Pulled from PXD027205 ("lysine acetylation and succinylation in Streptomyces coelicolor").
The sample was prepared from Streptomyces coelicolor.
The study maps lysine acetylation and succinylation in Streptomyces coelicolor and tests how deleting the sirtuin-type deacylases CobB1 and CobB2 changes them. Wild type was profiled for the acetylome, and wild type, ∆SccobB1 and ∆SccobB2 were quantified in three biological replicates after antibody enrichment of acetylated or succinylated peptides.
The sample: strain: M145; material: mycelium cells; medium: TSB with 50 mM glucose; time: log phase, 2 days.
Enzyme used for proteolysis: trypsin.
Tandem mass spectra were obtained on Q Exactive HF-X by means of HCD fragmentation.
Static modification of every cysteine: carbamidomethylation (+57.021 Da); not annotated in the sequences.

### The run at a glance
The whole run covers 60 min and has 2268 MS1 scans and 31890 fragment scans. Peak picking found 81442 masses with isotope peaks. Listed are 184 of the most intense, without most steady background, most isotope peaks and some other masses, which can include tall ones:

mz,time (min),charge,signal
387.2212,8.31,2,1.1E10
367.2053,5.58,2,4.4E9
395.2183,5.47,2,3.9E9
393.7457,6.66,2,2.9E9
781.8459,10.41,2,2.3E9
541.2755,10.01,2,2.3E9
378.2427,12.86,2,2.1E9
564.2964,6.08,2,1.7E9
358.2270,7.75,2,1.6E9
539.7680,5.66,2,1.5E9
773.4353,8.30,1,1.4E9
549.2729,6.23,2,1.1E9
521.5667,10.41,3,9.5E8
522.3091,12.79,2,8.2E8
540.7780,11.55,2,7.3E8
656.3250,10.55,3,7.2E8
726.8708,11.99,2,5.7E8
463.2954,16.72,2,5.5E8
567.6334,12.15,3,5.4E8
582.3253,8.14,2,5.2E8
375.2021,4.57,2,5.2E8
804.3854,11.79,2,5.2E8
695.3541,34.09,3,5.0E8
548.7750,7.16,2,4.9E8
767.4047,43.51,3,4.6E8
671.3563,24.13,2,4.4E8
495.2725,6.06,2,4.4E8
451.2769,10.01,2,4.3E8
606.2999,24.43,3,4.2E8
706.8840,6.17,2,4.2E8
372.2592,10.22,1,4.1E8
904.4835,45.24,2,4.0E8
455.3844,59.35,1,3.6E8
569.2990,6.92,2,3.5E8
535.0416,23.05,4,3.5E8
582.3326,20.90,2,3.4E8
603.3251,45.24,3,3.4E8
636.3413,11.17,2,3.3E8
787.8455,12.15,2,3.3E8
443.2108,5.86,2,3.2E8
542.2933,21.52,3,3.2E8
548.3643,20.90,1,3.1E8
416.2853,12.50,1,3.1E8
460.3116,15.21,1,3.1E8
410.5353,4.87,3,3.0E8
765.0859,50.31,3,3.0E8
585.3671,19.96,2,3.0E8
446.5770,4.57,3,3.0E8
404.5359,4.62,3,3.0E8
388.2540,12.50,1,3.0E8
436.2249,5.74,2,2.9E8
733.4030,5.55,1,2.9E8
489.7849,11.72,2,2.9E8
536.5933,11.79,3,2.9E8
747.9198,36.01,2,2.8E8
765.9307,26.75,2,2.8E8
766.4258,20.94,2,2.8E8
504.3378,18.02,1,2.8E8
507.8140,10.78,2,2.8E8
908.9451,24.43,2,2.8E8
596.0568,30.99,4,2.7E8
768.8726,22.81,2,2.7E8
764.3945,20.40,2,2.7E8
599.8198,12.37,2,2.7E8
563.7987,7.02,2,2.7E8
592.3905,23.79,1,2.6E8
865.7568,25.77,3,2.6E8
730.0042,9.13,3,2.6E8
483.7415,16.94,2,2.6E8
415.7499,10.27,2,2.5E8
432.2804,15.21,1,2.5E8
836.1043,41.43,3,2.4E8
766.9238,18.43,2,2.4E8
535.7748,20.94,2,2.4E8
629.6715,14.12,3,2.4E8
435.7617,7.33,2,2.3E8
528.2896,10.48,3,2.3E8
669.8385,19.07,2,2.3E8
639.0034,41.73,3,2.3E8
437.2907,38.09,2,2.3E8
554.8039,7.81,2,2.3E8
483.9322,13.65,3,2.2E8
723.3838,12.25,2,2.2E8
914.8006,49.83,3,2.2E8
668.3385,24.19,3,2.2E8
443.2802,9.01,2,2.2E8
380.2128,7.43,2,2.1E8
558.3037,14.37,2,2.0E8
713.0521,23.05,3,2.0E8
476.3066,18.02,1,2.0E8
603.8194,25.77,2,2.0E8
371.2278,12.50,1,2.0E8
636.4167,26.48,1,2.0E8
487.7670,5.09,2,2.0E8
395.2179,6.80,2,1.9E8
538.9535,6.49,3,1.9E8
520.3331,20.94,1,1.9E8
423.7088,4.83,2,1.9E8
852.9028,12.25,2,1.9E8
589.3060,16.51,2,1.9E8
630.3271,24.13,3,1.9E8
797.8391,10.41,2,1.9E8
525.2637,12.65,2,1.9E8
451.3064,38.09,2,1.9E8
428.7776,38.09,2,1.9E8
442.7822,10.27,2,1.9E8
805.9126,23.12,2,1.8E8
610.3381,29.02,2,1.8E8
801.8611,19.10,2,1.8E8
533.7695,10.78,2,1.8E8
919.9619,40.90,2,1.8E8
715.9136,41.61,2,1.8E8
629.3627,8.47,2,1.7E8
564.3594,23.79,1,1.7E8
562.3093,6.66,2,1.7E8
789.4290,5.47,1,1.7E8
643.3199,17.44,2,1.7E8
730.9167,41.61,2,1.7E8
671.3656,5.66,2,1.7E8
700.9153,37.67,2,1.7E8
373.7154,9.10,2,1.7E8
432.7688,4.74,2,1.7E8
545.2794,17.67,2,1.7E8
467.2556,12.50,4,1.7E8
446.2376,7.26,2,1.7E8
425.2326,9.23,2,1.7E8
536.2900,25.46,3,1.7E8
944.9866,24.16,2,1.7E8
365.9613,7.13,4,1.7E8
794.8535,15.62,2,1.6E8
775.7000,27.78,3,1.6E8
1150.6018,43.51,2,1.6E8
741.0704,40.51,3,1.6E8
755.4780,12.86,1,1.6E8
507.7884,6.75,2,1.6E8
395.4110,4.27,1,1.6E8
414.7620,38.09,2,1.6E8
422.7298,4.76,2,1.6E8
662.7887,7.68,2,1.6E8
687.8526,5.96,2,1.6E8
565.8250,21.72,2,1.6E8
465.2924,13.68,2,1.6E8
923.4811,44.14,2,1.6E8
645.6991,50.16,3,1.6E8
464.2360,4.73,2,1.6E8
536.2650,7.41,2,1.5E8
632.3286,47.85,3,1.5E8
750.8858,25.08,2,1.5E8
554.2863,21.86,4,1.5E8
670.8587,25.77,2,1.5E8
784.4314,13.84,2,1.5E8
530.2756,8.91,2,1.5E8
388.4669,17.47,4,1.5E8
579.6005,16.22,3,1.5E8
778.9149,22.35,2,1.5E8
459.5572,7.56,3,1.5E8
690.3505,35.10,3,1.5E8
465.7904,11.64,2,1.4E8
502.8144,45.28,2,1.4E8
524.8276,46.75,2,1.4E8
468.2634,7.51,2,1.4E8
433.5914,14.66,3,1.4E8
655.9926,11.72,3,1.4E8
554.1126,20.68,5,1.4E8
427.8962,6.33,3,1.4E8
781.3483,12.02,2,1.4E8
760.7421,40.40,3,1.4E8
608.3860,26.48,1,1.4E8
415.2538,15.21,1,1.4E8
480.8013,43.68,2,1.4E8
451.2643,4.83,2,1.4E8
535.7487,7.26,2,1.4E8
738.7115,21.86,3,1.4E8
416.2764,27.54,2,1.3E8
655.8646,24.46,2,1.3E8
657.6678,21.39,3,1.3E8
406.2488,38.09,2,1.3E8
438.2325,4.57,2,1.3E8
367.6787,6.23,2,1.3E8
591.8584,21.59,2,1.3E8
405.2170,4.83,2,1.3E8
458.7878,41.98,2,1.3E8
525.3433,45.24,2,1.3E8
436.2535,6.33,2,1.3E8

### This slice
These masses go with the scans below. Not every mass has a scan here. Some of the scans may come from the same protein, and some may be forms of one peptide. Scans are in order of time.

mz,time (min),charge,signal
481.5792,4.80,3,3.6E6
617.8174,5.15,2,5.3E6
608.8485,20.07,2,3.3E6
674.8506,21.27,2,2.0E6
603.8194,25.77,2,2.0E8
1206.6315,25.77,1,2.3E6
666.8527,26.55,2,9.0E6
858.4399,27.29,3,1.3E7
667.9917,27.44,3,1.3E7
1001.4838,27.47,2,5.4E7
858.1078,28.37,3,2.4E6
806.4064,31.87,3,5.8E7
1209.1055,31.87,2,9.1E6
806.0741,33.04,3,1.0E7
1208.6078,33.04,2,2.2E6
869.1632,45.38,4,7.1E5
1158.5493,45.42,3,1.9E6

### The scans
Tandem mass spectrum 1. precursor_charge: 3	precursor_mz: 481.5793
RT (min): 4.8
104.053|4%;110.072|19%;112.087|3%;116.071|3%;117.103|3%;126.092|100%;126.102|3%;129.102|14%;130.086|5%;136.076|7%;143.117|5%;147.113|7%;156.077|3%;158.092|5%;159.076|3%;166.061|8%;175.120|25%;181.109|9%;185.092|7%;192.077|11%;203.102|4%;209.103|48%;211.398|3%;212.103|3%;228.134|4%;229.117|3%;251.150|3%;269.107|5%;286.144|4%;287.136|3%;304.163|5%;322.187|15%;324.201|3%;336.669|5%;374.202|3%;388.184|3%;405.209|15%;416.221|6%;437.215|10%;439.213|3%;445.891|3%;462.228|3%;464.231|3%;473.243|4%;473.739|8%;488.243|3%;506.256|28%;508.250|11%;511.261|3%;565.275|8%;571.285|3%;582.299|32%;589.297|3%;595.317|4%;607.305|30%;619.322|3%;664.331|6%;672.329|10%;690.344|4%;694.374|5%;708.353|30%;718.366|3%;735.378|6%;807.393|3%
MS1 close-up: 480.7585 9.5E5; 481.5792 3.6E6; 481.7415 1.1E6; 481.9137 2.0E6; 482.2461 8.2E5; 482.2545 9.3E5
Labelled peaks: 175.120 [y1+] | 304.163 [y2+] | 405.209 [y3+] | 506.256 [y4+] | 607.305 [y5+] | 708.353 [y6+] | 209.103 [b2+] | 322.187 [b3+] | 437.215 [b4+] | 508.250 [b5+] | 565.275 [b6+] | 735.378 [b7+] | 158.092 [y1-NH3+] | 287.136 [y2-NH3+] | 388.184 [y3-NH3+] | 488.243 [y4-H2O+] | 589.297 [y5-H2O+] | 690.344 [y6-H2O+] | 181.109 [a2+] | 185.092 [internal TT-H2O] | 203.102 [internal TT] | 228.134 [internal GK[Acetyl]] | 229.117 [internal ID] | 251.150 [internal HI] | 110.072 [immonium H] | 112.087 [immonium R-NH3] | 126.092 [immonium K(ac)-NH3] | 143.117 [immonium K(ac)]
Putative IDs:
* AHIDAGK[Acetyl]TTTTER - 0.99

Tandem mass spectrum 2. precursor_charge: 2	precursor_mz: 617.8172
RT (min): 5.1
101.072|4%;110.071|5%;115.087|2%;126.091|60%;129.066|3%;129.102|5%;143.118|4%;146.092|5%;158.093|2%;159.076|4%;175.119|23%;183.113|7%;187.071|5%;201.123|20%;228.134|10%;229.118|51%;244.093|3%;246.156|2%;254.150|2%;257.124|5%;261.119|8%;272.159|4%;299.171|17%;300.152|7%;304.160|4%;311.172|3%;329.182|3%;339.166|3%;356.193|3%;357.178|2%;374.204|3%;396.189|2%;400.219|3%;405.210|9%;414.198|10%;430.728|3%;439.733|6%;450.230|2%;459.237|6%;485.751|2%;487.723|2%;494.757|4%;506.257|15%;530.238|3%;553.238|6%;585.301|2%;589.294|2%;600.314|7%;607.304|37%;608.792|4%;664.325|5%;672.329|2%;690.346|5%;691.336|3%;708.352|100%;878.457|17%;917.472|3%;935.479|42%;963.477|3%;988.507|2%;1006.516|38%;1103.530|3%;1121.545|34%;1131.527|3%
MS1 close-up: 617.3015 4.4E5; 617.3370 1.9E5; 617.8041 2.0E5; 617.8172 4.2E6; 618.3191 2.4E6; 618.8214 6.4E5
Against scan 1, this peptide measures about 208.10 Da lighter. Recurring here: that scan's y1+, y2+, y3+, y4+, y5+ and y6+. Shifted by that mass: that scan's b4+ to 229.118 (b2+ here), b5+ to 300.152 (b3+ here), b6+ to 357.178 (b4+ here).
Labelled peaks: 175.119 [y1+] | 304.160 [y2+] | 405.210 [y3+] | 506.257 [y4+] | 607.304 [y5+] | 708.352 [y6+] | 878.457 [y7+] | 439.733 [y7++] | 935.479 [y8+] | 1006.516 [y9+] | 1121.545 [y10+] | 229.118 [b2+] | 300.152 [b3+] | 357.178 [b4+] | 158.093 [y1-NH3+] | 589.294 [y5-H2O+] | 690.346 [y6-H2O+] | 430.728 [y7-H2O++] | 917.472 [y8-H2O+] | 459.237 [y8-H2O++] | 988.507 [y9-H2O+] | 494.757 [y9-H2O++] | 1103.530 [y10-H2O+] | 339.166 [b4-H2O+] | 201.123 [a2+] | 272.159 [a3+] | 329.182 [a4+] | 101.072 [internal AG-CO] | 129.066 [internal AG] | 159.076 [internal DA-CO] | 187.071 [internal DA] | 228.134 [internal GK[Acetyl]] | 244.093 [internal DAG] | 299.171 [internal AGK[Acetyl]] | 400.219 [internal AGK[Acetyl]T] | 414.198 [internal DAGK[Acetyl]] | 126.091 [immonium K(ac)-NH3] | 143.118 [immonium K(ac)]
Putative IDs:
* IDAGK[Acetyl]TTTTER - 0.99

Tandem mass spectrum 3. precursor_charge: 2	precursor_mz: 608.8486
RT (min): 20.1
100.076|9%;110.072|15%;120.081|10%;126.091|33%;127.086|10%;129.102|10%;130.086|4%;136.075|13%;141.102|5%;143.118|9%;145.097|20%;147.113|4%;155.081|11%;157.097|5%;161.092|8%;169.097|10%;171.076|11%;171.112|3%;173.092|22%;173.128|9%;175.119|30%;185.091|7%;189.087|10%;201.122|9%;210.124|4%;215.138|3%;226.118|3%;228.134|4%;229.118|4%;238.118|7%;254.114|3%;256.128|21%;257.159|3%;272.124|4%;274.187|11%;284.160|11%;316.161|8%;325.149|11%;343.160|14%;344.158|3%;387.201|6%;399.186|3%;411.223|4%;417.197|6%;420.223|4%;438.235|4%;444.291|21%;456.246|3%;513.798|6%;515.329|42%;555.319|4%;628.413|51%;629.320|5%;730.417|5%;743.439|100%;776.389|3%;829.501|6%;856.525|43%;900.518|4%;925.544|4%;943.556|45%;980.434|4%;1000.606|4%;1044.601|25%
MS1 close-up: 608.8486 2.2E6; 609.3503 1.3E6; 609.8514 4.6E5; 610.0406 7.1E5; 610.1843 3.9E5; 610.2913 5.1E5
Labelled peaks: 175.119 [y1+] | 274.187 [y2+] | 444.291 [y3+] | 515.329 [y4+] | 628.413 [y5+] | 743.439 [y6+] | 856.525 [y7+] | 943.556 [y8+] | 1044.601 [y9+] | 173.092 [b2+] | 257.159 [y2-NH3+] | 925.544 [y8-H2O+] | 513.798 [y9-H2O++] | 155.081 [b2-H2O+] | 256.128 [b3-H2O+] | 343.160 [b4-H2O+] | 456.246 [b5-H2O+] | 145.097 [a2+] | 161.092 [internal TS-CO] | 171.076 [internal TS-H2O] | 173.128 [internal SL-CO] | 189.087 [internal TS] | 201.122 [internal SL] | 229.118 [internal LD] | 417.197 [internal TSLD] | 126.091 [immonium K(ac)-NH3] | 143.118 [immonium K(ac)]
Putative IDs:
* ATTSLDLAK[Acetyl]VR - 0.99

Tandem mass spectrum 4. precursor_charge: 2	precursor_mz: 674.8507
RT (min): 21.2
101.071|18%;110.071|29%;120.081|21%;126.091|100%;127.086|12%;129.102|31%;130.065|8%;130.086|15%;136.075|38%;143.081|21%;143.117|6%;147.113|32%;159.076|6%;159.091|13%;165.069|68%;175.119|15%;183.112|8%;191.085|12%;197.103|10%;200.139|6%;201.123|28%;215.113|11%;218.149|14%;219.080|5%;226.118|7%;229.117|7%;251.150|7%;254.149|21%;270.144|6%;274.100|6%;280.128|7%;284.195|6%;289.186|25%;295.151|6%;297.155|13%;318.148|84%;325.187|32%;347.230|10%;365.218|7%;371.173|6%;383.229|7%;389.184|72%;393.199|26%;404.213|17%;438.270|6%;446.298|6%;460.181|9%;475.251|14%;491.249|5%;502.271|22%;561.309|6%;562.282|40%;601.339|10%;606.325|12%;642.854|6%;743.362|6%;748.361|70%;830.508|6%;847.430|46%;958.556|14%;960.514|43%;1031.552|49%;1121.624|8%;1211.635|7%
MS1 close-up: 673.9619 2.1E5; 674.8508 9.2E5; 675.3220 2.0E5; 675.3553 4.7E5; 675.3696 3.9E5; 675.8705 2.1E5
Labelled peaks: 147.113 [y1+] | 218.149 [y2+] | 289.186 [y3+] | 404.213 [y4+] | 475.251 [y5+] | 562.282 [y6+] | 748.361 [y7+] | 847.430 [y8+] | 960.514 [y9+] | 1031.552 [y10+] | 318.148 [b2+] | 389.184 [b3+] | 502.271 [b4+] | 601.339 [b5+] | 129.102 [y1-H2O+] | 130.086 [y1-NH3+] | 200.139 [y2-H2O+] | 201.123 [y2-NH3+] | 254.149 [b2-CH4SO+] | 325.187 [b3-CH4SO+] | 371.173 [b3-H2O+] | 438.270 [b4-CH4SO+] | 642.854 [prec-CH4SO++] | 143.081 [internal AA] | 159.076 [internal SA] | 284.195 [internal ALV] | 460.181 [internal WSAD] | 126.091 [immonium K(ac)-NH3] | 143.117 [immonium K(ac)] | 159.091 [immonium W]
Putative IDs:
* M[Oxidation]K[Acetyl]ALVWSADAAK - 0.99

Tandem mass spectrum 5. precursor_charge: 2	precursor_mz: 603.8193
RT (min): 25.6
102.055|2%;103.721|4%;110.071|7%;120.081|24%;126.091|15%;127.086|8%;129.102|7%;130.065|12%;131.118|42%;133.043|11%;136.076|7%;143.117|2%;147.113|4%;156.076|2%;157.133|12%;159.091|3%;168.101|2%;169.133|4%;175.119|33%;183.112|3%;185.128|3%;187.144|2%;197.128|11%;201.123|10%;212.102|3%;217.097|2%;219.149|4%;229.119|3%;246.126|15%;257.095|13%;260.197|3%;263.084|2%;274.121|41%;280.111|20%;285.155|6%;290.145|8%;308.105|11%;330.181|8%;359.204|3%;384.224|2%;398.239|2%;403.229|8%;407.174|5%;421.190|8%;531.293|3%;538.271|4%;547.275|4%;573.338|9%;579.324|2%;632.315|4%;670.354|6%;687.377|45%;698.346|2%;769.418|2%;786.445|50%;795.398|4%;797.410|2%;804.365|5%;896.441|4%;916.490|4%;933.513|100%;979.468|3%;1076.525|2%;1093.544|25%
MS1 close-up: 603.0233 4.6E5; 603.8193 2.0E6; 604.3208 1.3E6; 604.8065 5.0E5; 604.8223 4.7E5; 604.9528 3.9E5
Labelled peaks: 175.119 [y1+] | 290.145 [y2+] | 403.229 [y3+] | 573.338 [y4+] | 687.377 [y5+] | 786.445 [y6+] | 933.513 [y7+] | 1093.544 [y8+] | 547.275 [y8++] | 274.121 [b2+] | 421.190 [b3+] | 670.354 [y5-NH3+] | 769.418 [y6-NH3+] | 916.490 [y7-NH3+] | 1076.525 [y8-NH3+] | 538.271 [y8-H2O++] | 246.126 [a2+] | 201.123 [internal LD-CO] | 229.119 [internal LD] | 280.111 [internal CF-CO] | 285.155 [internal NK[Acetyl]] | 308.105 [internal CF] | 384.224 [internal VNK[Acetyl]] | 398.239 [internal NK[Acetyl]L] | 407.174 [internal CFV] | 531.293 [internal FVNK[Acetyl]] | 120.081 [immonium F] | 126.091 [immonium K(ac)-NH3] | 133.043 [immonium C(cam)] | 143.117 [immonium K(ac)]
Putative IDs:
* ICFVNK[Acetyl]LDR - 0.99

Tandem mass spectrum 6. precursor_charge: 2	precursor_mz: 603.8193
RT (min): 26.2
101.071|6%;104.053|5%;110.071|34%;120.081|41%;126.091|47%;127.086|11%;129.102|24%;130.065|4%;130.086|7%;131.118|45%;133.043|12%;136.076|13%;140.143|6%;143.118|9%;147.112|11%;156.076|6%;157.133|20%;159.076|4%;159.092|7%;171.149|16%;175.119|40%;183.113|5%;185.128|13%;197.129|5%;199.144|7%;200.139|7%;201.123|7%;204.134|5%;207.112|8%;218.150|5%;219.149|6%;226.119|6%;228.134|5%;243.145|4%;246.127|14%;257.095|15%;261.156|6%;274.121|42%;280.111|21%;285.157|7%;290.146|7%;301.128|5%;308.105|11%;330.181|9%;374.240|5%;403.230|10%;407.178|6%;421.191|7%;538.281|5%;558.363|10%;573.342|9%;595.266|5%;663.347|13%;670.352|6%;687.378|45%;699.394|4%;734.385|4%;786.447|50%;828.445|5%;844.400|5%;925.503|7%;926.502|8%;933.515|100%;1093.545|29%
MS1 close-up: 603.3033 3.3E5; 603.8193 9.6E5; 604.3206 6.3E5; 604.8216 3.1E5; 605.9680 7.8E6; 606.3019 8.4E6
Same precursor as scan 5. Shared peaks include that scan's b3+, y1+, y2+, y3+, y5+, y6+, y7+ and y8+.
Labelled peaks: 175.119 [y1+] | 290.146 [y2+] | 403.230 [y3+] | 687.378 [y5+] | 786.447 [y6+] | 933.515 [y7+] | 1093.545 [y8+] | 274.121 [b2+] | 421.191 [b3+] | 670.352 [y5-NH3+] | 246.127 [a2+] | 280.111 [internal CF-CO] | 285.157 [internal NK[Acetyl]] | 308.105 [internal CF] | 120.081 [immonium F] | 126.091 [immonium K(ac)-NH3] | 133.043 [immonium C(cam)] | 143.118 [immonium K(ac)]
Putative IDs:
* ICFVNK[Acetyl]LDR - 0.99

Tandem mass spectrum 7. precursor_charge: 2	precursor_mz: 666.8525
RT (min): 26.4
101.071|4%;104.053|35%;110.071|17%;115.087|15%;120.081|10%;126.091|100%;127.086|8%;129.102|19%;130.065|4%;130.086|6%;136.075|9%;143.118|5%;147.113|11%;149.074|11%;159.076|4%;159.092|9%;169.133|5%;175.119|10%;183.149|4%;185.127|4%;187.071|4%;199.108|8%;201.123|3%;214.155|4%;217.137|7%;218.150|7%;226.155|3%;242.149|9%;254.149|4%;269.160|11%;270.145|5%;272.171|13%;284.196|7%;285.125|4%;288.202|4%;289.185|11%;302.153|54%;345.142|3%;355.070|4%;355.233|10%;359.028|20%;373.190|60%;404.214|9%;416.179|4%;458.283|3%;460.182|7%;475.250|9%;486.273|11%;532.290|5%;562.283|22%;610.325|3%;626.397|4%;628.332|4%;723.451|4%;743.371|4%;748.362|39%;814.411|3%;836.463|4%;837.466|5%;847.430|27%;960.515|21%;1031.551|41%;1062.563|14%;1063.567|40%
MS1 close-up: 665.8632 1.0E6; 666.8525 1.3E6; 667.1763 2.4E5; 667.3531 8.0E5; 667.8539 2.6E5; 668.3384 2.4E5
Compared with scan 4, the neutral mass is about 16.00 Da lighter. Shared peaks include scan 4's y3+, y4+, y5+, y6+, y7+, y8+, y9+ and y10+. Shifted by that mass: scan 4's b2+ to 302.153, b3+ to 373.190, b4+ to 486.273.
Labelled peaks: 147.113 [y1+] | 218.150 [y2+] | 289.185 [y3+] | 404.214 [y4+] | 475.250 [y5+] | 562.283 [y6+] | 748.362 [y7+] | 847.430 [y8+] | 960.515 [y9+] | 1031.551 [y10+] | 302.153 [b2+] | 373.190 [b3+] | 486.273 [b4+] | 129.102 [y1-H2O+] | 130.086 [y1-NH3+] | 201.123 [y2-NH3+] | 285.125 [b2-NH3+] | 159.076 [internal SA] | 185.127 [internal AL] | 187.071 [internal AD] | 214.155 [internal K[Acetyl]A-CO] | 242.149 [internal K[Acetyl]A] | 284.196 [internal ALV] | 345.142 [internal SADA] | 355.233 [internal K[Acetyl]AL] | 460.182 [internal WSAD] | 104.053 [immonium M] | 126.091 [immonium K(ac)-NH3] | 143.118 [immonium K(ac)] | 159.092 [immonium W]
Putative IDs:
* MK[Acetyl]ALVWSADAAK - 0.99

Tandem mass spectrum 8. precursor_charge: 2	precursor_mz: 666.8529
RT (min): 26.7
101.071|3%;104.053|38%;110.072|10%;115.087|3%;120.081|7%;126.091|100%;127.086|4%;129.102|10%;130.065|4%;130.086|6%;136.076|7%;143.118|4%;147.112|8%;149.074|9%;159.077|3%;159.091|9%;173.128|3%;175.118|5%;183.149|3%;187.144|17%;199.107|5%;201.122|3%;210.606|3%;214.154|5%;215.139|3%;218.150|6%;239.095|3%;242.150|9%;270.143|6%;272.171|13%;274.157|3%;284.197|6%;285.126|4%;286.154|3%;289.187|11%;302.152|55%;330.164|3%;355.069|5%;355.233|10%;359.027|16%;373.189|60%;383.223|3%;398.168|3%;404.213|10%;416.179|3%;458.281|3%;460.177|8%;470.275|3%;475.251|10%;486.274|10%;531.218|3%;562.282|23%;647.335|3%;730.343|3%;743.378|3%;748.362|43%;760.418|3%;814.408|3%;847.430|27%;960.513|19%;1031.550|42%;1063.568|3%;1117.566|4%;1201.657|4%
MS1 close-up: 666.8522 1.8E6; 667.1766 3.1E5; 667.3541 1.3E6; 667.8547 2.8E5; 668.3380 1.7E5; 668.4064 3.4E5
The same precursor as scan 7 and at about the same time. Recurring here: that scan's y3+, y4+, y5+, y6+, y7+, y8+, y9+ and y10+.
Labelled peaks: 147.112 [y1+] | 218.150 [y2+] | 289.187 [y3+] | 404.213 [y4+] | 475.251 [y5+] | 562.282 [y6+] | 748.362 [y7+] | 847.430 [y8+] | 960.513 [y9+] | 1031.550 [y10+] | 1201.657 [y11+] | 302.152 [b2+] | 373.189 [b3+] | 486.274 [b4+] | 129.102 [y1-H2O+] | 130.086 [y1-NH3+] | 201.122 [y2-NH3+] | 285.126 [b2-NH3+] | 274.157 [a2+] | 458.281 [a4+] | 159.077 [internal SA] | 214.154 [internal K[Acetyl]A-CO] | 242.150 [internal K[Acetyl]A] | 284.197 [internal ALV] | 286.154 [internal VW] | 355.233 [internal K[Acetyl]AL] | 470.275 [internal ALVW] | 104.053 [immonium M] | 126.091 [immonium K(ac)-NH3] | 143.118 [immonium K(ac)] | 159.091 [immonium W]
Putative IDs:
* MK[Acetyl]ALVWSADAAK - 0.99

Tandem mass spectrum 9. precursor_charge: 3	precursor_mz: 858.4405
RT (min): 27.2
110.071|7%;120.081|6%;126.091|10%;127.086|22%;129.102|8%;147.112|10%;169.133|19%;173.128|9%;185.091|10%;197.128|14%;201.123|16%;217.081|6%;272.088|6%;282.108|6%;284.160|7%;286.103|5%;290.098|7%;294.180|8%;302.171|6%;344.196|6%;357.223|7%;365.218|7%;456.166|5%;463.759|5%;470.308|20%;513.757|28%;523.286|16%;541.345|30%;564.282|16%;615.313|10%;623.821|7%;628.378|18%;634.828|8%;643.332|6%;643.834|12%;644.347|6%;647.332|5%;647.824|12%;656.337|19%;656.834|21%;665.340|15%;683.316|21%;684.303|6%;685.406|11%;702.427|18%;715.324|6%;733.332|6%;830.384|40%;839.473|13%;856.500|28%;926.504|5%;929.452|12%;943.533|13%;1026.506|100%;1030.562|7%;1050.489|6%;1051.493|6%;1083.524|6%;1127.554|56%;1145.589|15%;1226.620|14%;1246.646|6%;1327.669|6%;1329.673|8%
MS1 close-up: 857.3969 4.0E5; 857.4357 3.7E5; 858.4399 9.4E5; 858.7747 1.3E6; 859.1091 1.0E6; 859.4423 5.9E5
Labelled peaks: 147.112 [y1+] | 294.180 [y2+] | 365.218 [y3+] | 523.286 [y5+] | 683.316 [y6+] | 830.384 [y7+] | 929.452 [y8+] | 1026.506 [y9+] | 513.757 [y9++] | 1127.554 [y10+] | 564.282 [y10++] | 1226.620 [y11+] | 1327.669 [y12+] | 357.223 [b3+] | 470.308 [b4+] | 541.345 [b5+] | 628.378 [b6+] | 856.500 [b8+] | 943.533 [b9+] | 1030.562 [b10+] | 1145.589 [b11+] | 1246.646 [b12+] | 623.821 [b12++] | 129.102 [y1-H2O+] | 120.081 [b2-NH3++] | 839.473 [b8-NH3+] | 926.504 [b9-NH3+] | 463.759 [b9-NH3++] | 615.313 [b12-NH3++] | 1329.673 [b13-H2O+] | 665.340 [b13-H2O++] | 169.133 [internal PV-CO] | 173.128 [internal VT-CO] | 197.128 [internal PV] | 201.123 [internal VT] | 217.081 [internal DT] | 272.088 [internal SSD-H2O] | 284.160 [internal TTV-H2O] | 290.098 [internal SSD] | 302.171 [internal TTV] | 344.196 [internal PVF]
Putative IDs:
* RVTIASGK[Carbamyl]SSDTTVTPVFCGTAFK - 0.90

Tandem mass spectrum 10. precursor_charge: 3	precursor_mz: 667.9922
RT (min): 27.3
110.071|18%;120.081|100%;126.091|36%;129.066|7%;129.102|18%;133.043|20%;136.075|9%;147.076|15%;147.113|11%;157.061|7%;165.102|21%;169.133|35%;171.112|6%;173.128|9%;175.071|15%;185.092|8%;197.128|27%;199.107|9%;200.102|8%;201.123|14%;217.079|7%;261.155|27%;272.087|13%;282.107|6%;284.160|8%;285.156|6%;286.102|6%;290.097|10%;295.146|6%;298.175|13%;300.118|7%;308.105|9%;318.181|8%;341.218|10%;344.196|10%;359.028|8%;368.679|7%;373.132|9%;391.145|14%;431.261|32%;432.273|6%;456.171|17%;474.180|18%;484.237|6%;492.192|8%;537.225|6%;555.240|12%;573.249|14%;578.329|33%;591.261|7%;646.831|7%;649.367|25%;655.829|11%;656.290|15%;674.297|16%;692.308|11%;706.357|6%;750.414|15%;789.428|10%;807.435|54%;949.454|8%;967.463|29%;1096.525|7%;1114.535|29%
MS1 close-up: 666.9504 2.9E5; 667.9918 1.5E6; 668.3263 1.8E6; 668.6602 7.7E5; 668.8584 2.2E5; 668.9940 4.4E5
Labelled peaks: 147.113 [y1+] | 261.155 [y2+] | 431.261 [y3+] | 578.329 [y4+] | 649.367 [y5+] | 750.414 [y6+] | 807.435 [y7+] | 967.463 [y8+] | 484.237 [y8++] | 1114.535 [y9+] | 655.829 [y11++] | 706.357 [y12++] | 175.071 [b2+] | 290.097 [b3+] | 391.145 [b4+] | 492.192 [b5+] | 591.261 [b6+] | 692.308 [b7+] | 129.102 [y1-H2O+] | 789.428 [y7-H2O+] | 949.454 [y8-H2O+] | 1096.525 [y9-H2O+] | 646.831 [y11-H2O++] | 157.061 [b2-H2O+] | 272.087 [b3-H2O+] | 373.132 [b4-H2O+] | 474.180 [b5-H2O+] | 573.249 [b6-H2O+] | 674.297 [b7-H2O+] | 147.076 [a2+] | 169.133 [internal PV-CO] | 171.112 [internal TP-CO] | 173.128 [internal TV-CO] | 197.128 [internal PV] | 199.107 [internal TP] | 201.123 [internal TV] | 217.079 [internal DT] | 285.156 [internal K[Acetyl]N] | 298.175 [internal VTP] | 308.105 [internal FC] | 318.181 [internal FK[Acetyl]] | 344.196 [internal PVF] | 120.081 [immonium F] | 126.091 [immonium K(ac)-NH3] | 133.043 [immonium C(cam)]
Putative IDs:
* SSDTTVTPVFCGTAFK[Acetyl]NK - 0.99

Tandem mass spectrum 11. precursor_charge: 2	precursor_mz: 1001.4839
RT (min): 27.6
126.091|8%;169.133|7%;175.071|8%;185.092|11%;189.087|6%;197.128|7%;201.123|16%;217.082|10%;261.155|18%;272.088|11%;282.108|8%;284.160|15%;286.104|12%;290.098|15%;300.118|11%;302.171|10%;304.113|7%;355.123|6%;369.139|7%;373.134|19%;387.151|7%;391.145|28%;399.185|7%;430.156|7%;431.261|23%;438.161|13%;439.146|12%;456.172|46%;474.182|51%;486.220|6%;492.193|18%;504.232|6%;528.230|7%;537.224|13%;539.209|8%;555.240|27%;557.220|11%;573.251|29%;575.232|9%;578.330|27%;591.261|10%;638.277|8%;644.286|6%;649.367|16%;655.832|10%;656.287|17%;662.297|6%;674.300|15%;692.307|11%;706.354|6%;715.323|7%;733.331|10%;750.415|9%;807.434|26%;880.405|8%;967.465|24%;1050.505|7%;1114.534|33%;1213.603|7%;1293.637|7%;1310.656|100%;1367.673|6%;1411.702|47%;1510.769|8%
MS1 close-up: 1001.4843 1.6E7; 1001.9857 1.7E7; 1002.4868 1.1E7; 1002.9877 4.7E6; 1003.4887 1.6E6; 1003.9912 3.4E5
The same neutral mass as scan 10, at another charge and at about the same time. Recurring here: scan 10's y4+, y5+, y6+, y7+, y8+, y9+, y11++ and y12++.
Labelled peaks: 261.155 [y2+] | 431.261 [y3+] | 578.330 [y4+] | 649.367 [y5+] | 750.415 [y6+] | 807.434 [y7+] | 967.465 [y8+] | 1114.534 [y9+] | 1213.603 [y10+] | 1310.656 [y11+] | 655.832 [y11++] | 1411.702 [y12+] | 706.354 [y12++] | 1510.769 [y13+] | 175.071 [b2+] | 290.098 [b3+] | 391.145 [b4+] | 492.193 [b5+] | 591.261 [b6+] | 692.307 [b7+] | 1293.637 [y11-NH3+] | 272.088 [b3-H2O+] | 373.134 [b4-H2O+] | 474.182 [b5-H2O+] | 573.251 [b6-H2O+] | 674.300 [b7-H2O+] | 169.133 [internal PV-CO] | 189.087 [internal DT-CO] | 197.128 [internal PV] | 201.123 [internal TV] | 217.082 [internal DT] | 284.160 [internal TTV-H2O] | 286.104 [internal SDT-H2O] | 302.171 [internal TTV] | 304.113 [internal SDT] | 662.297 [internal PVFCGT] | 126.091 [immonium K(ac)-NH3]
Putative IDs:
* SSDTTVTPVFCGTAFK[Acetyl]NK - 0.99

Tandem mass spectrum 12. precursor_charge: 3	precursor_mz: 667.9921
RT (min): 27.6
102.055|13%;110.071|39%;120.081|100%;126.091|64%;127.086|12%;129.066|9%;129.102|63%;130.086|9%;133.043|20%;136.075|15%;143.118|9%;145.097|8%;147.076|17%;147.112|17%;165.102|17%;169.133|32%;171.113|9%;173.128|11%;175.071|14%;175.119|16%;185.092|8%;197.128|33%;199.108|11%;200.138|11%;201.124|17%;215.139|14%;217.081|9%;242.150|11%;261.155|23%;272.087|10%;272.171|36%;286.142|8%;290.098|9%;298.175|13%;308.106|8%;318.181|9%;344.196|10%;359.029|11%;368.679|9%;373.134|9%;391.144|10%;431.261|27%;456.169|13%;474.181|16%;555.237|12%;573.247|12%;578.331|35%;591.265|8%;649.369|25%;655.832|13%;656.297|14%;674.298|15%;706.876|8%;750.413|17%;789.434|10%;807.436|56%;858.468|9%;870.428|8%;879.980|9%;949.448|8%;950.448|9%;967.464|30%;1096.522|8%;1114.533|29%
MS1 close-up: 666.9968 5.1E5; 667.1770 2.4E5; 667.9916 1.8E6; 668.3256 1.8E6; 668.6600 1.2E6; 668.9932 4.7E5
The same precursor as scan 10 and at about the same time. Recurring here: scan 10's y3+, y4+, y5+, y6+, y7+, y8+, y9+ and y11++.
Labelled peaks: 147.112 [y1+] | 261.155 [y2+] | 431.261 [y3+] | 578.331 [y4+] | 649.369 [y5+] | 750.413 [y6+] | 807.436 [y7+] | 967.464 [y8+] | 1114.533 [y9+] | 655.832 [y11++] | 175.071 [b2+] | 290.098 [b3+] | 391.144 [b4+] | 591.265 [b6+] | 129.102 [y1-H2O+] | 130.086 [y1-NH3+] | 949.448 [y8-H2O+] | 950.448 [y8-NH3+] | 1096.522 [y9-H2O+] | 272.087 [b3-H2O+] | 373.134 [b4-H2O+] | 474.181 [b5-H2O+] | 573.247 [b6-H2O+] | 674.298 [b7-H2O+] | 870.428 [b9-H2O+] | 147.076 [a2+] | 169.133 [internal PV-CO] | 171.113 [internal TP-CO] | 173.128 [internal TV-CO] | 197.128 [internal PV] | 199.108 [internal TP] | 201.124 [internal TV] | 217.081 [internal DT] | 298.175 [internal VTP] | 308.106 [internal FC] | 318.181 [internal FK[Acetyl]] | 344.196 [internal PVF] | 120.081 [immonium F] | 126.091 [immonium K(ac)-NH3] | 133.043 [immonium C(cam)] | 143.118 [immonium K(ac)]
Putative IDs:
* SSDTTVTPVFCGTAFK[Acetyl]NK - 0.99

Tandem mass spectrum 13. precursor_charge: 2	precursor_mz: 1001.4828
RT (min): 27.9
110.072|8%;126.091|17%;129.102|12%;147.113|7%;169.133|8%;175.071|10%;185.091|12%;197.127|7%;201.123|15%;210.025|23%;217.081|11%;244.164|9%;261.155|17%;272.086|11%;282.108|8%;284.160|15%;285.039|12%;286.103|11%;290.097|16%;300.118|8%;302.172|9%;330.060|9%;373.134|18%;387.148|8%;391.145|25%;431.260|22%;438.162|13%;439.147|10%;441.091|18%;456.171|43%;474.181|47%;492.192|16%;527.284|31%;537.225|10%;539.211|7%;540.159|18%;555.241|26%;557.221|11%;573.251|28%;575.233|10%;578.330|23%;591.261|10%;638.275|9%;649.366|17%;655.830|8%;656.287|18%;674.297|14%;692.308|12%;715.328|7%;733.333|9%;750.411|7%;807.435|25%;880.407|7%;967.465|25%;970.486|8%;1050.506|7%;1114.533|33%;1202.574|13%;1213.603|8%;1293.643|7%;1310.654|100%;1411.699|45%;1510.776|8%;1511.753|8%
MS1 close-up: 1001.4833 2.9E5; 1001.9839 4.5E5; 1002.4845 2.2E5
The same precursor as scan 11 and at about the same time. Recurring here: scan 11's y7+, y8+, y9+, y10+, y11+, y11++, y12+ and y13+.
Labelled peaks: 147.113 [y1+] | 261.155 [y2+] | 431.260 [y3+] | 578.330 [y4+] | 649.366 [y5+] | 750.411 [y6+] | 807.435 [y7+] | 967.465 [y8+] | 1114.533 [y9+] | 1213.603 [y10+] | 1310.654 [y11+] | 655.830 [y11++] | 1411.699 [y12+] | 1510.776 [y13+] | 175.071 [b2+] | 290.097 [b3+] | 391.145 [b4+] | 492.192 [b5+] | 591.261 [b6+] | 692.308 [b7+] | 129.102 [y1-H2O+] | 272.086 [b3-H2O+] | 373.134 [b4-H2O+] | 474.181 [b5-H2O+] | 573.251 [b6-H2O+] | 674.297 [b7-H2O+] | 169.133 [internal PV-CO] | 197.127 [internal PV] | 201.123 [internal TV] | 217.081 [internal DT] | 284.160 [internal TTV-H2O] | 302.172 [internal TTV] | 126.091 [immonium K(ac)-NH3]
Putative IDs:
* SSDTTVTPVFCGTAFK[Acetyl]NK - 0.99

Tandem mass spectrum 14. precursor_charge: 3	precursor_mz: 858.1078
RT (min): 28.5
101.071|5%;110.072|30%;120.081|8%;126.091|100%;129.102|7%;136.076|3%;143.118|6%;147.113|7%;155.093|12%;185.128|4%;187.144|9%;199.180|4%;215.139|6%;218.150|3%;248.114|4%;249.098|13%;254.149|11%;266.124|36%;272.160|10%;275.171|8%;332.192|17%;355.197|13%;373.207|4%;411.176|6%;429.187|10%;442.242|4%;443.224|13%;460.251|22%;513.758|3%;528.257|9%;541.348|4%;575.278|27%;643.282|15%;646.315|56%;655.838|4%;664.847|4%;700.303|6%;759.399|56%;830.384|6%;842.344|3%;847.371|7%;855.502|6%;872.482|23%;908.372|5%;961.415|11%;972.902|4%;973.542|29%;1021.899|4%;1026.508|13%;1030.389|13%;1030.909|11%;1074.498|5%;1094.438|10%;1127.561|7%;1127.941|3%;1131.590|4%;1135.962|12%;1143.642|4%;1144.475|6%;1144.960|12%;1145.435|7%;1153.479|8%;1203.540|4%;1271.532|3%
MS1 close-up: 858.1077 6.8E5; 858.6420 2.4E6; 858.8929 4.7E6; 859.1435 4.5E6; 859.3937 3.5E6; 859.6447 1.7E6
Against scan 9, the neutral mass is about 1.00 Da lighter. Recurring here: scan 9's b5+, y1+, y7+, y9+, y9++ and y10+. Shifted by that mass: scan 9's b8+ to 855.502.
Labelled peaks: 147.113 [y1+] | 830.384 [y7+] | 1026.508 [y9+] | 513.758 [y9++] | 1127.561 [y10+] | 541.348 [b5+] | 855.502 [b8+] | 129.102 [y1-H2O+] | 655.838 [y12-NH3++] | 120.081 [b2-NH3++] | 664.847 [b13-H2O++] | 126.091 [immonium K(ac)-NH3] | 143.118 [immonium K(ac)]
Putative IDs:
* RVTIASGK[Acetyl]SSDTTVTPVFCGTAFK - 0.85
* something unlisted - 0.15

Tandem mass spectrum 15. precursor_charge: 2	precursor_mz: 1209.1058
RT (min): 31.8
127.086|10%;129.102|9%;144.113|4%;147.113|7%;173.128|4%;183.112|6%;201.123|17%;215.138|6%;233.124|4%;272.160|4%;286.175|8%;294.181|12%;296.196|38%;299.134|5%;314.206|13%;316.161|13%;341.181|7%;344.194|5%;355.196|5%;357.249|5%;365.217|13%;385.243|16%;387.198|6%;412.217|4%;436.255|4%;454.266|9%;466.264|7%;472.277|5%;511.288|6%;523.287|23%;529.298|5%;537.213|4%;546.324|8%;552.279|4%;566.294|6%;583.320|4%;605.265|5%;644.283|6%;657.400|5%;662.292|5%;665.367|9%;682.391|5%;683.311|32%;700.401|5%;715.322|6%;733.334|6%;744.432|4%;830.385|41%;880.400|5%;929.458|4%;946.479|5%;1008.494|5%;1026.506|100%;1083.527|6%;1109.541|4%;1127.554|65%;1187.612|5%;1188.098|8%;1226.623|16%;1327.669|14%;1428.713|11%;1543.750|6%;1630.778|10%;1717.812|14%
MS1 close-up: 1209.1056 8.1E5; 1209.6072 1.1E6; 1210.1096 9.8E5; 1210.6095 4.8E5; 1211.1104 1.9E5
Labelled peaks: 147.113 [y1+] | 294.181 [y2+] | 365.217 [y3+] | 466.264 [y4+] | 523.287 [y5+] | 683.311 [y6+] | 830.385 [y7+] | 929.458 [y8+] | 1026.506 [y9+] | 1127.554 [y10+] | 1226.623 [y11+] | 1327.669 [y12+] | 1428.713 [y13+] | 1543.750 [y14+] | 1630.778 [y15+] | 1717.812 [y16+] | 201.123 [b2+] | 314.206 [b3+] | 385.243 [b4+] | 472.277 [b5+] | 529.298 [b6+] | 129.102 [y1-H2O+] | 1008.494 [y9-H2O+] | 1109.541 [y10-H2O+] | 183.112 [b2-H2O+] | 296.196 [b3-H2O+] | 454.266 [b5-H2O+] | 511.288 [b6-H2O+] | 173.128 [a2+] | 357.249 [a4+] | 215.138 [internal TI] | 272.160 [internal IAS] | 286.175 [internal TIA] | 344.194 [internal PVF] | 662.292 [internal PVFCGT]
Putative IDs:
* VTIASGK[Acetyl]SSDTTVTPVFCGTAFK with an M+1 precursor - 0.99

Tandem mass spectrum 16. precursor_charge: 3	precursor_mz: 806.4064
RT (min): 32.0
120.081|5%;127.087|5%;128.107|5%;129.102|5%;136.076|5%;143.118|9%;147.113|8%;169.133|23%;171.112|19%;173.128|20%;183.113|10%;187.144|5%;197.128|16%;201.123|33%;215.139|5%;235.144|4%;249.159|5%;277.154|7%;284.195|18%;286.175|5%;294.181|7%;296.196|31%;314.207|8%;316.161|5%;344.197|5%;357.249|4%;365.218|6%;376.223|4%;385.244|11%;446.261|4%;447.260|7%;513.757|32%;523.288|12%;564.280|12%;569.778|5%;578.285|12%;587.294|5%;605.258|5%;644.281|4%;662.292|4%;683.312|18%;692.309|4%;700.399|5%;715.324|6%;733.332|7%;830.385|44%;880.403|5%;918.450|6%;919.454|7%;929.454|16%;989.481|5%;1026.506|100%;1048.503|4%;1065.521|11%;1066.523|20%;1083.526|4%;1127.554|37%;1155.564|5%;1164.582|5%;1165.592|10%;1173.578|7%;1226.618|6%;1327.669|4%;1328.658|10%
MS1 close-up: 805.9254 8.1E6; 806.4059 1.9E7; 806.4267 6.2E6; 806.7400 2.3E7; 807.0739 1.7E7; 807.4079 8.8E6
Against scan 9, this peptide measures about 156.10 Da lighter. Shared peaks include scan 9's y7+, y8+, y9+, y9++, y10+, y10++, y11+ and y12+. Shifted by that mass: that scan's b3+ to 201.123 (b2+ here), b4+ to 314.207 (b3+ here), b5+ to 385.244 (b4+ here), b8+ to 700.399 (b7+ here), b11+ to 989.481 (b10+ here).
Labelled peaks: 147.113 [y1+] | 294.181 [y2+] | 365.218 [y3+] | 183.113 [y3++] | 523.288 [y5+] | 683.312 [y6+] | 830.385 [y7+] | 929.454 [y8+] | 1026.506 [y9+] | 513.757 [y9++] | 1127.554 [y10+] | 564.280 [y10++] | 1226.618 [y11+] | 1327.669 [y12+] | 201.123 [b2+] | 314.207 [b3+] | 385.244 [b4+] | 700.399 [b7+] | 989.481 [b10+] | 129.102 [y1-H2O+] | 277.154 [y2-NH3+] | 296.196 [b3-H2O+] | 1173.578 [b12-H2O+] | 587.294 [b12-H2O++] | 173.128 [a2+] | 357.249 [a4+] | 169.133 [internal PV-CO] | 187.144 [internal TI-CO] | 197.128 [internal PV] | 215.139 [internal TI] | 286.175 [internal TIA] | 316.161 [internal SGK[Carbamyl]] | 344.197 [internal PVF] | 662.292 [internal PVFCGT] | 120.081 [immonium F]
Putative IDs:
* VTIASGK[Carbamyl]SSDTTVTPVFCGTAFK - 0.90

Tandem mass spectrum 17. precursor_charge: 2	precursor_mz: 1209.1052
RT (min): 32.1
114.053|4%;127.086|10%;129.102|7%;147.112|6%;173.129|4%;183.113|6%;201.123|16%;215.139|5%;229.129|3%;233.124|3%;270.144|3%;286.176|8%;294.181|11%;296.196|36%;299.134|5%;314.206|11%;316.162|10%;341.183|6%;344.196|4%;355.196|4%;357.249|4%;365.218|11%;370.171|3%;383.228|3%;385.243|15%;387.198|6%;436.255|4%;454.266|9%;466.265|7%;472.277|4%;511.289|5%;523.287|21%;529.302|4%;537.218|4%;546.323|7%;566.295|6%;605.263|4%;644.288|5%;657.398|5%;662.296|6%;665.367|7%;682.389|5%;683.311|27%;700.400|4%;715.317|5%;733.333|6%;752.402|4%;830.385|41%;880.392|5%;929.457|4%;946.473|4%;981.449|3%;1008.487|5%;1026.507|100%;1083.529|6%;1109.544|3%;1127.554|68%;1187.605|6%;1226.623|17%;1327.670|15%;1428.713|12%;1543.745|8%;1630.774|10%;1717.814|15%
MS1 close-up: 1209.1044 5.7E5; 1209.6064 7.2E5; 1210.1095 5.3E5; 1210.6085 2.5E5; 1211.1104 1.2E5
Labelled peaks: none made
Putative IDs: unidentified

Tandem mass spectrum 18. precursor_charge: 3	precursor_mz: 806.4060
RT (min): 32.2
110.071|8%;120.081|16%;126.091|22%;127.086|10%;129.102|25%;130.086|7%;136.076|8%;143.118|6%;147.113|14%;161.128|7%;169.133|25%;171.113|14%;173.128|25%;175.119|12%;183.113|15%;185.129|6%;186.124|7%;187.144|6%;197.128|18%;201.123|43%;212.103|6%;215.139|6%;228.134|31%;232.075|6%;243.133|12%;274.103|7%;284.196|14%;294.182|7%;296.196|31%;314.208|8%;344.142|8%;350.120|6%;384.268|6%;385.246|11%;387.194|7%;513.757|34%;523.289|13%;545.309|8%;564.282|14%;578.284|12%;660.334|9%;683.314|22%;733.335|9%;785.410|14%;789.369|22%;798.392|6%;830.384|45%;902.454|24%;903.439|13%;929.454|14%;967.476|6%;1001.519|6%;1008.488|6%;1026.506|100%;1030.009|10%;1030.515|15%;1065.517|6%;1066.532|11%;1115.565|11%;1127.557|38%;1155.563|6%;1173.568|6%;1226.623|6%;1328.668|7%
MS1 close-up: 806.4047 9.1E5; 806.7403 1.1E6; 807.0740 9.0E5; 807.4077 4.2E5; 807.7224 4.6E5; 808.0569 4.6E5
Same precursor as scan 16 and at about the same time. Recurring here: that scan's y6+, y7+, y8+, y9+, y9++, y10+, y10++ and y11+.
Labelled peaks: 147.113 [y1+] | 294.182 [y2+] | 183.113 [y3++] | 523.289 [y5+] | 683.314 [y6+] | 830.384 [y7+] | 929.454 [y8+] | 1026.506 [y9+] | 513.757 [y9++] | 1127.557 [y10+] | 564.282 [y10++] | 1226.623 [y11+] | 201.123 [b2+] | 314.208 [b3+] | 385.246 [b4+] | 129.102 [y1-H2O+] | 130.086 [y1-NH3+] | 1008.488 [y9-H2O+] | 296.196 [b3-H2O+] | 1173.568 [b12-H2O+] | 785.410 [b16-H2O++] | 967.476 [b19-H2O++] | 173.128 [a2+] | 169.133 [internal PV-CO] | 185.129 [internal IA] | 187.144 [internal TI-CO] | 197.128 [internal PV] | 215.139 [internal TI] | 120.081 [immonium F]
Putative IDs:
* VTIASGK[Carbamyl]SSDTTVTPVFCGTAFK - 0.90

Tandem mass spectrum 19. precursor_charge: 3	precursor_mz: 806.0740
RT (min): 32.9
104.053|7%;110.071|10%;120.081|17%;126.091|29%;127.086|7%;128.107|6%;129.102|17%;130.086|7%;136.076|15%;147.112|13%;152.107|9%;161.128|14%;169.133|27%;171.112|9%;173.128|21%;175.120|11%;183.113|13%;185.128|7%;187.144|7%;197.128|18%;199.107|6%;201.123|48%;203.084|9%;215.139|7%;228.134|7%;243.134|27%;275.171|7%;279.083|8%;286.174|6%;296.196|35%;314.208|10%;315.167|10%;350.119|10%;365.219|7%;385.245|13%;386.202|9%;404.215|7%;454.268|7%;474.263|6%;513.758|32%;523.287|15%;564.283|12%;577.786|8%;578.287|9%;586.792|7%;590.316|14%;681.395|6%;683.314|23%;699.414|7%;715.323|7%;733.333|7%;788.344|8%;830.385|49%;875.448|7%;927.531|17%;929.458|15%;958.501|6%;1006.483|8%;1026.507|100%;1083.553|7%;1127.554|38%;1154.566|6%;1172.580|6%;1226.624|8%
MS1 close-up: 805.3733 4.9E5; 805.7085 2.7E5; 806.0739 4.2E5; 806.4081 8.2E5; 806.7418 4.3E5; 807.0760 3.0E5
Compared with scan 14, this peptide measures about 156.10 Da lighter. Recurring here: that scan's y1+, y7+, y9+, y9++ and y10+. Moved by the same mass: that scan's b5+ to 385.245 (b4+ here).
Labelled peaks: 147.112 [y1+] | 365.219 [y3+] | 183.113 [y3++] | 523.287 [y5+] | 683.314 [y6+] | 830.385 [y7+] | 929.458 [y8+] | 1026.507 [y9+] | 513.758 [y9++] | 1127.554 [y10+] | 564.283 [y10++] | 1226.624 [y11+] | 201.123 [b2+] | 314.208 [b3+] | 385.245 [b4+] | 129.102 [y1-H2O+] | 130.086 [y1-NH3+] | 296.196 [b3-H2O+] | 454.268 [b5-H2O+] | 681.395 [b7-H2O+] | 1172.580 [b12-H2O+] | 586.792 [b12-H2O++] | 173.128 [a2+] | 169.133 [internal PV-CO] | 171.112 [internal TP-CO] | 185.128 [internal IA] | 187.144 [internal TI-CO] | 197.128 [internal PV] | 199.107 [internal TP] | 215.139 [internal TI] | 228.134 [internal GK[Acetyl]] | 286.174 [internal TIA] | 315.167 [internal SGK[Acetyl]] | 386.202 [internal ASGK[Acetyl]] | 120.081 [immonium F] | 126.091 [immonium K(ac)-NH3]
Putative IDs:
* VTIASGK[Acetyl]SSDTTVTPVFCGTAFK - 0.99

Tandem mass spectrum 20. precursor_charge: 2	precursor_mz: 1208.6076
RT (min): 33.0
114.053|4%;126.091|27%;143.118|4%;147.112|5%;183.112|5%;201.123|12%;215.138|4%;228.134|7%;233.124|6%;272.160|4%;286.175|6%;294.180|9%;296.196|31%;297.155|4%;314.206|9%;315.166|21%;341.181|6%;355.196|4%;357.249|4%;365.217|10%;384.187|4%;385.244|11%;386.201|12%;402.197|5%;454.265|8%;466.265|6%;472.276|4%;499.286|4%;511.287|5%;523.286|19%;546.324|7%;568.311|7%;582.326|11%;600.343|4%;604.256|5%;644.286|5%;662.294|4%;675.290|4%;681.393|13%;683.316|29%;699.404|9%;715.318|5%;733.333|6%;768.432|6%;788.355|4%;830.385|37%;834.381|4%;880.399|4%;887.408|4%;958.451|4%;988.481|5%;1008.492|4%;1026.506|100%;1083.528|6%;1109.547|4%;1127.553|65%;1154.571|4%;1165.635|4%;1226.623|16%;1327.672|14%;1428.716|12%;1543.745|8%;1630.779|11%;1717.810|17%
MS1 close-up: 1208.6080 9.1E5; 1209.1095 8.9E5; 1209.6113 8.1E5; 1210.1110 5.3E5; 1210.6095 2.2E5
Same neutral mass as scan 19, in a different charge state and at about the same time. Recurring here: scan 19's y1+, y3+, y5+, y6+, y7+, y9+, y10+ and y11+.
Labelled peaks: 147.112 [y1+] | 294.180 [y2+] | 365.217 [y3+] | 466.265 [y4+] | 523.286 [y5+] | 683.316 [y6+] | 830.385 [y7+] | 1026.506 [y9+] | 1127.553 [y10+] | 1226.623 [y11+] | 1327.672 [y12+] | 1428.716 [y13+] | 1543.745 [y14+] | 1630.779 [y15+] | 1717.810 [y16+] | 201.123 [b2+] | 314.206 [b3+] | 385.244 [b4+] | 472.276 [b5+] | 699.404 [b7+] | 1008.492 [y9-H2O+] | 1109.547 [y10-H2O+] | 183.112 [b2-H2O+] | 296.196 [b3-H2O+] | 454.265 [b5-H2O+] | 511.287 [b6-H2O+] | 681.393 [b7-H2O+] | 357.249 [a4+] | 215.138 [internal TI] | 228.134 [internal GK[Acetyl]] | 272.160 [internal IAS] | 286.175 [internal TIA] | 297.155 [internal SGK[Acetyl]-H2O] | 315.166 [internal SGK[Acetyl]] | 386.201 [internal ASGK[Acetyl]] | 402.197 [internal SGK[Acetyl]S] | 662.294 [internal PVFCGT] | 126.091 [immonium K(ac)-NH3] | 143.118 [immonium K(ac)]
Putative IDs:
* VTIASGK[Acetyl]SSDTTVTPVFCGTAFK - 0.99

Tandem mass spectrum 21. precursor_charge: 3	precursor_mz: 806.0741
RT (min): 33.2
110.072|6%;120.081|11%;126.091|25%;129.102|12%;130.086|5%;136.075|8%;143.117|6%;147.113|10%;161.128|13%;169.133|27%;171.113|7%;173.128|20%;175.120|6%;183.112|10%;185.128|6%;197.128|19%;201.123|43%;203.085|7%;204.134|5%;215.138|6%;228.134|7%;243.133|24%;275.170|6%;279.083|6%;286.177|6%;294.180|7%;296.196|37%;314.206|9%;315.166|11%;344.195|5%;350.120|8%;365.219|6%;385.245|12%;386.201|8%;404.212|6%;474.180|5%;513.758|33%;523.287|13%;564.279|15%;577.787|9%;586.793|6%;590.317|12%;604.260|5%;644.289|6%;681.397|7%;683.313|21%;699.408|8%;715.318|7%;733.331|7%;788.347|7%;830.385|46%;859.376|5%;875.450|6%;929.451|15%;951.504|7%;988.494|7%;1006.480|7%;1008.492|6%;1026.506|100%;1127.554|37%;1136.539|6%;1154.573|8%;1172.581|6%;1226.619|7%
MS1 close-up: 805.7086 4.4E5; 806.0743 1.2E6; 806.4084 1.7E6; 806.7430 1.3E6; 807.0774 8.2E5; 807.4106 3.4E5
Same neutral mass as scan 20, at another charge and at about the same time. Recurring here: that scan's y2+, y3+, y5+, y6+, y7+, y9+, y10+ and y11+.
Labelled peaks: 147.113 [y1+] | 294.180 [y2+] | 365.219 [y3+] | 183.112 [y3++] | 523.287 [y5+] | 683.313 [y6+] | 830.385 [y7+] | 929.451 [y8+] | 1026.506 [y9+] | 513.758 [y9++] | 1127.554 [y10+] | 564.279 [y10++] | 1226.619 [y11+] | 201.123 [b2+] | 314.206 [b3+] | 385.245 [b4+] | 699.408 [b7+] | 988.494 [b10+] | 129.102 [y1-H2O+] | 130.086 [y1-NH3+] | 1008.492 [y9-H2O+] | 296.196 [b3-H2O+] | 681.397 [b7-H2O+] | 1172.581 [b12-H2O+] | 586.793 [b12-H2O++] | 173.128 [a2+] | 169.133 [internal PV-CO] | 185.128 [internal IA] | 197.128 [internal PV] | 215.138 [internal TI] | 228.134 [internal GK[Acetyl]] | 286.177 [internal TIA] | 315.166 [internal SGK[Acetyl]] | 344.195 [internal PVF] | 386.201 [internal ASGK[Acetyl]] | 120.081 [immonium F] | 126.091 [immonium K(ac)-NH3] | 143.117 [immonium K(ac)]
Putative IDs:
* VTIASGK[Acetyl]SSDTTVTPVFCGTAFK - 0.99

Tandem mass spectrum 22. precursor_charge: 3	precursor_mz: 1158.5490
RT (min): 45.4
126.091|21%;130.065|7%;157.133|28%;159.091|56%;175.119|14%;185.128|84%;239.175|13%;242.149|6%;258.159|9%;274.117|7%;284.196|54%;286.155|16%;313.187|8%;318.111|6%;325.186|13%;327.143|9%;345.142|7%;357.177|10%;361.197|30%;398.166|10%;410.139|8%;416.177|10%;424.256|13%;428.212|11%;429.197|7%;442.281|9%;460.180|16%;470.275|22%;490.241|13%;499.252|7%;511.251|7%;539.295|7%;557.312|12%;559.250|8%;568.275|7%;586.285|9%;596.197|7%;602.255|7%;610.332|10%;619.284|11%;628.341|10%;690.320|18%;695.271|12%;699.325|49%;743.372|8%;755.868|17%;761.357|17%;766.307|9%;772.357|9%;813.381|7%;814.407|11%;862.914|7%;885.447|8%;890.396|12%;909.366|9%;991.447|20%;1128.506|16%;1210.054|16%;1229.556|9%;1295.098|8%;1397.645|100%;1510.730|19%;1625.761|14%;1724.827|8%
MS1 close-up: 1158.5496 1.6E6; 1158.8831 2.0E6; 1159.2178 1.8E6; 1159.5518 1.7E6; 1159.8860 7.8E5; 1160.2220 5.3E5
Labelled peaks: 175.119 [y1+] | 361.197 [y2+] | 490.241 [y3+] | 619.284 [y4+] | 690.320 [y5+] | 761.357 [y6+] | 890.396 [y7+] | 991.447 [y8+] | 1128.506 [y9+] | 1229.556 [y10+] | 1397.645 [y12+] | 699.325 [y12++] | 1510.730 [y13+] | 755.868 [y13++] | 1625.761 [y14+] | 813.381 [y14++] | 1724.827 [y15+] | 862.914 [y15++] | 1210.054 [y21++] | 1295.098 [y22++] | 185.128 [b2+] | 284.196 [b3+] | 470.275 [b4+] | 557.312 [b5+] | 628.341 [b6+] | 743.372 [b7+] | 814.407 [b8+] | 885.447 [b9+] | 602.255 [y4-NH3+] | 539.295 [b5-H2O+] | 610.332 [b6-H2O+] | 157.133 [a2+] | 442.281 [a4+] | 242.149 [internal AK[Acetyl]] | 258.159 [internal VW-CO] | 274.117 [internal WS] | 286.155 [internal VW] | 313.187 [internal AAK[Acetyl]] | 318.111 [internal GEM] | 345.142 [internal SADA] | 357.177 [internal K[Acetyl]GE] | 410.139 [internal MYD] | 428.212 [internal DAAK[Acetyl]] | 429.197 [internal DVVD] | 460.180 [internal WSAD] | 126.091 [immonium K(ac)-NH3] | 159.091 [immonium W]
Putative IDs:
* ALVWSADAAK[Acetyl]GEMYDVVDIPATHTEAAEEWR - 0.99

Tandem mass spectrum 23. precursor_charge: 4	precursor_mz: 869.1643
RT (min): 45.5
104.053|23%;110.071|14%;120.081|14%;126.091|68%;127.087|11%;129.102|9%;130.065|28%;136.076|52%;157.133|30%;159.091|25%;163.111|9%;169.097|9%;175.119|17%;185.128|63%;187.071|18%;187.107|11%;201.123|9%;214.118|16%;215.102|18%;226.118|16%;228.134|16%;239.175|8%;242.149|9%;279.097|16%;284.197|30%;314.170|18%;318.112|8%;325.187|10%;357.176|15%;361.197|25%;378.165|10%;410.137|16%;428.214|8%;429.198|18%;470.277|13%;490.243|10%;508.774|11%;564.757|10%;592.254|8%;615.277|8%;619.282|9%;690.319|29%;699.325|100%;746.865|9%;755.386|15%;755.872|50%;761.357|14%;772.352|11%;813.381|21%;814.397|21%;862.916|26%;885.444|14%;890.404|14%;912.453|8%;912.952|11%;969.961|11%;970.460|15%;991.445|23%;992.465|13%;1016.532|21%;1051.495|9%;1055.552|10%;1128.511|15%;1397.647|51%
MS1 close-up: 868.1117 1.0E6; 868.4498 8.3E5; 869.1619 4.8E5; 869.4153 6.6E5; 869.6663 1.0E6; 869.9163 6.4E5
The same neutral mass as scan 22, in a different charge state and at about the same time. Recurring here: scan 22's y7+, y8+, y9+, y12+, y12++, y13++, y14++ and y15++.
Labelled peaks: 175.119 [y1+] | 361.197 [y2+] | 490.243 [y3+] | 619.282 [y4+] | 690.319 [y5+] | 761.357 [y6+] | 890.404 [y7+] | 991.445 [y8+] | 1128.511 [y9+] | 564.757 [y9++] | 615.277 [y10++] | 1397.647 [y12+] | 699.325 [y12++] | 755.872 [y13++] | 813.381 [y14++] | 862.916 [y15++] | 912.453 [y16++] | 969.961 [y17++] | 1051.495 [y18++] | 185.128 [b2+] | 284.197 [b3+] | 470.277 [b4+] | 885.444 [b9+] | 1055.552 [b10+] | 746.865 [y13-H2O++] | 157.133 [a2+] | 169.097 [internal PA] | 187.071 [internal AD] | 187.107 [internal DV-CO] | 215.102 [internal DV] | 228.134 [internal K[Acetyl]G] | 242.149 [internal AK[Acetyl]] | 279.097 [internal YD] | 314.170 [internal DVV] | 318.112 [internal GEM] | 357.176 [internal K[Acetyl]GE] | 378.165 [internal YDV] | 410.137 [internal MYD] | 428.214 [internal DAAK[Acetyl]] | 429.198 [internal DVVD] | 104.053 [immonium M] | 110.071 [immonium H] | 126.091 [immonium K(ac)-NH3] | 136.076 [immonium Y] | 159.091 [immonium W] | 912.952 [y16++ isotope] | 970.460 [y17++ isotope]
Putative IDs:
* ALVWSADAAK[Acetyl]GEMYDVVDIPATHTEAAEEWR - 0.99

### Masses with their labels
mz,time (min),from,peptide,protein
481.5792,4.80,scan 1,AHIDAGK[Acetyl]TTTTER,fusA
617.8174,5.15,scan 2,IDAGK[Acetyl]TTTTER,fusA
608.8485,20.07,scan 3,ATTSLDLAK[Acetyl]VR,fusA
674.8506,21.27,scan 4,M[Oxidation]K[Acetyl]ALVWSADAAK,fusA
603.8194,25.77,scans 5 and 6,ICFVNK[Acetyl]LDR,fusA
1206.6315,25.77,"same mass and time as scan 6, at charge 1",ICFVNK[Acetyl]LDR,fusA
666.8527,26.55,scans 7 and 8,MK[Acetyl]ALVWSADAAK,fusA
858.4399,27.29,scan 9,RVTIASGK[Carbamyl]SSDTTVTPVFCGTAFK,fusA
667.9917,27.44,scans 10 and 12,SSDTTVTPVFCGTAFK[Acetyl]NK,fusA
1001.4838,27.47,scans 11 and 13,SSDTTVTPVFCGTAFK[Acetyl]NK,fusA
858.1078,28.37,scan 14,RVTIASGK[Acetyl]SSDTTVTPVFCGTAFK,fusA
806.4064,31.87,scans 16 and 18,VTIASGK[Carbamyl]SSDTTVTPVFCGTAFK,fusA
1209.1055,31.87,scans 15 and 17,VTIASGK[Acetyl]SSDTTVTPVFCGTAFK with an M+1 precursor,fusA
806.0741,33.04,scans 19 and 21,VTIASGK[Acetyl]SSDTTVTPVFCGTAFK,fusA
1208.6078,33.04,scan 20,VTIASGK[Acetyl]SSDTTVTPVFCGTAFK,fusA
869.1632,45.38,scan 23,ALVWSADAAK[Acetyl]GEMYDVVDIPATHTEAAEEWR,fusA
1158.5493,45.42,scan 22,ALVWSADAAK[Acetyl]GEMYDVVDIPATHTEAAEEWR,fusA

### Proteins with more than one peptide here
- Scans 1, 2, 3, 4, 5, 6, 7, 8, 9, 10, 11, 12, 13, 14, 15, 16, 18, 19, 20, 21, 22 and 23: 9 peptides of Elongation factor G 1 (fusA, P40173). These scans cover residues 2-12, 18-30, 136-144, 186-218 and 253-278 of its 708 residues.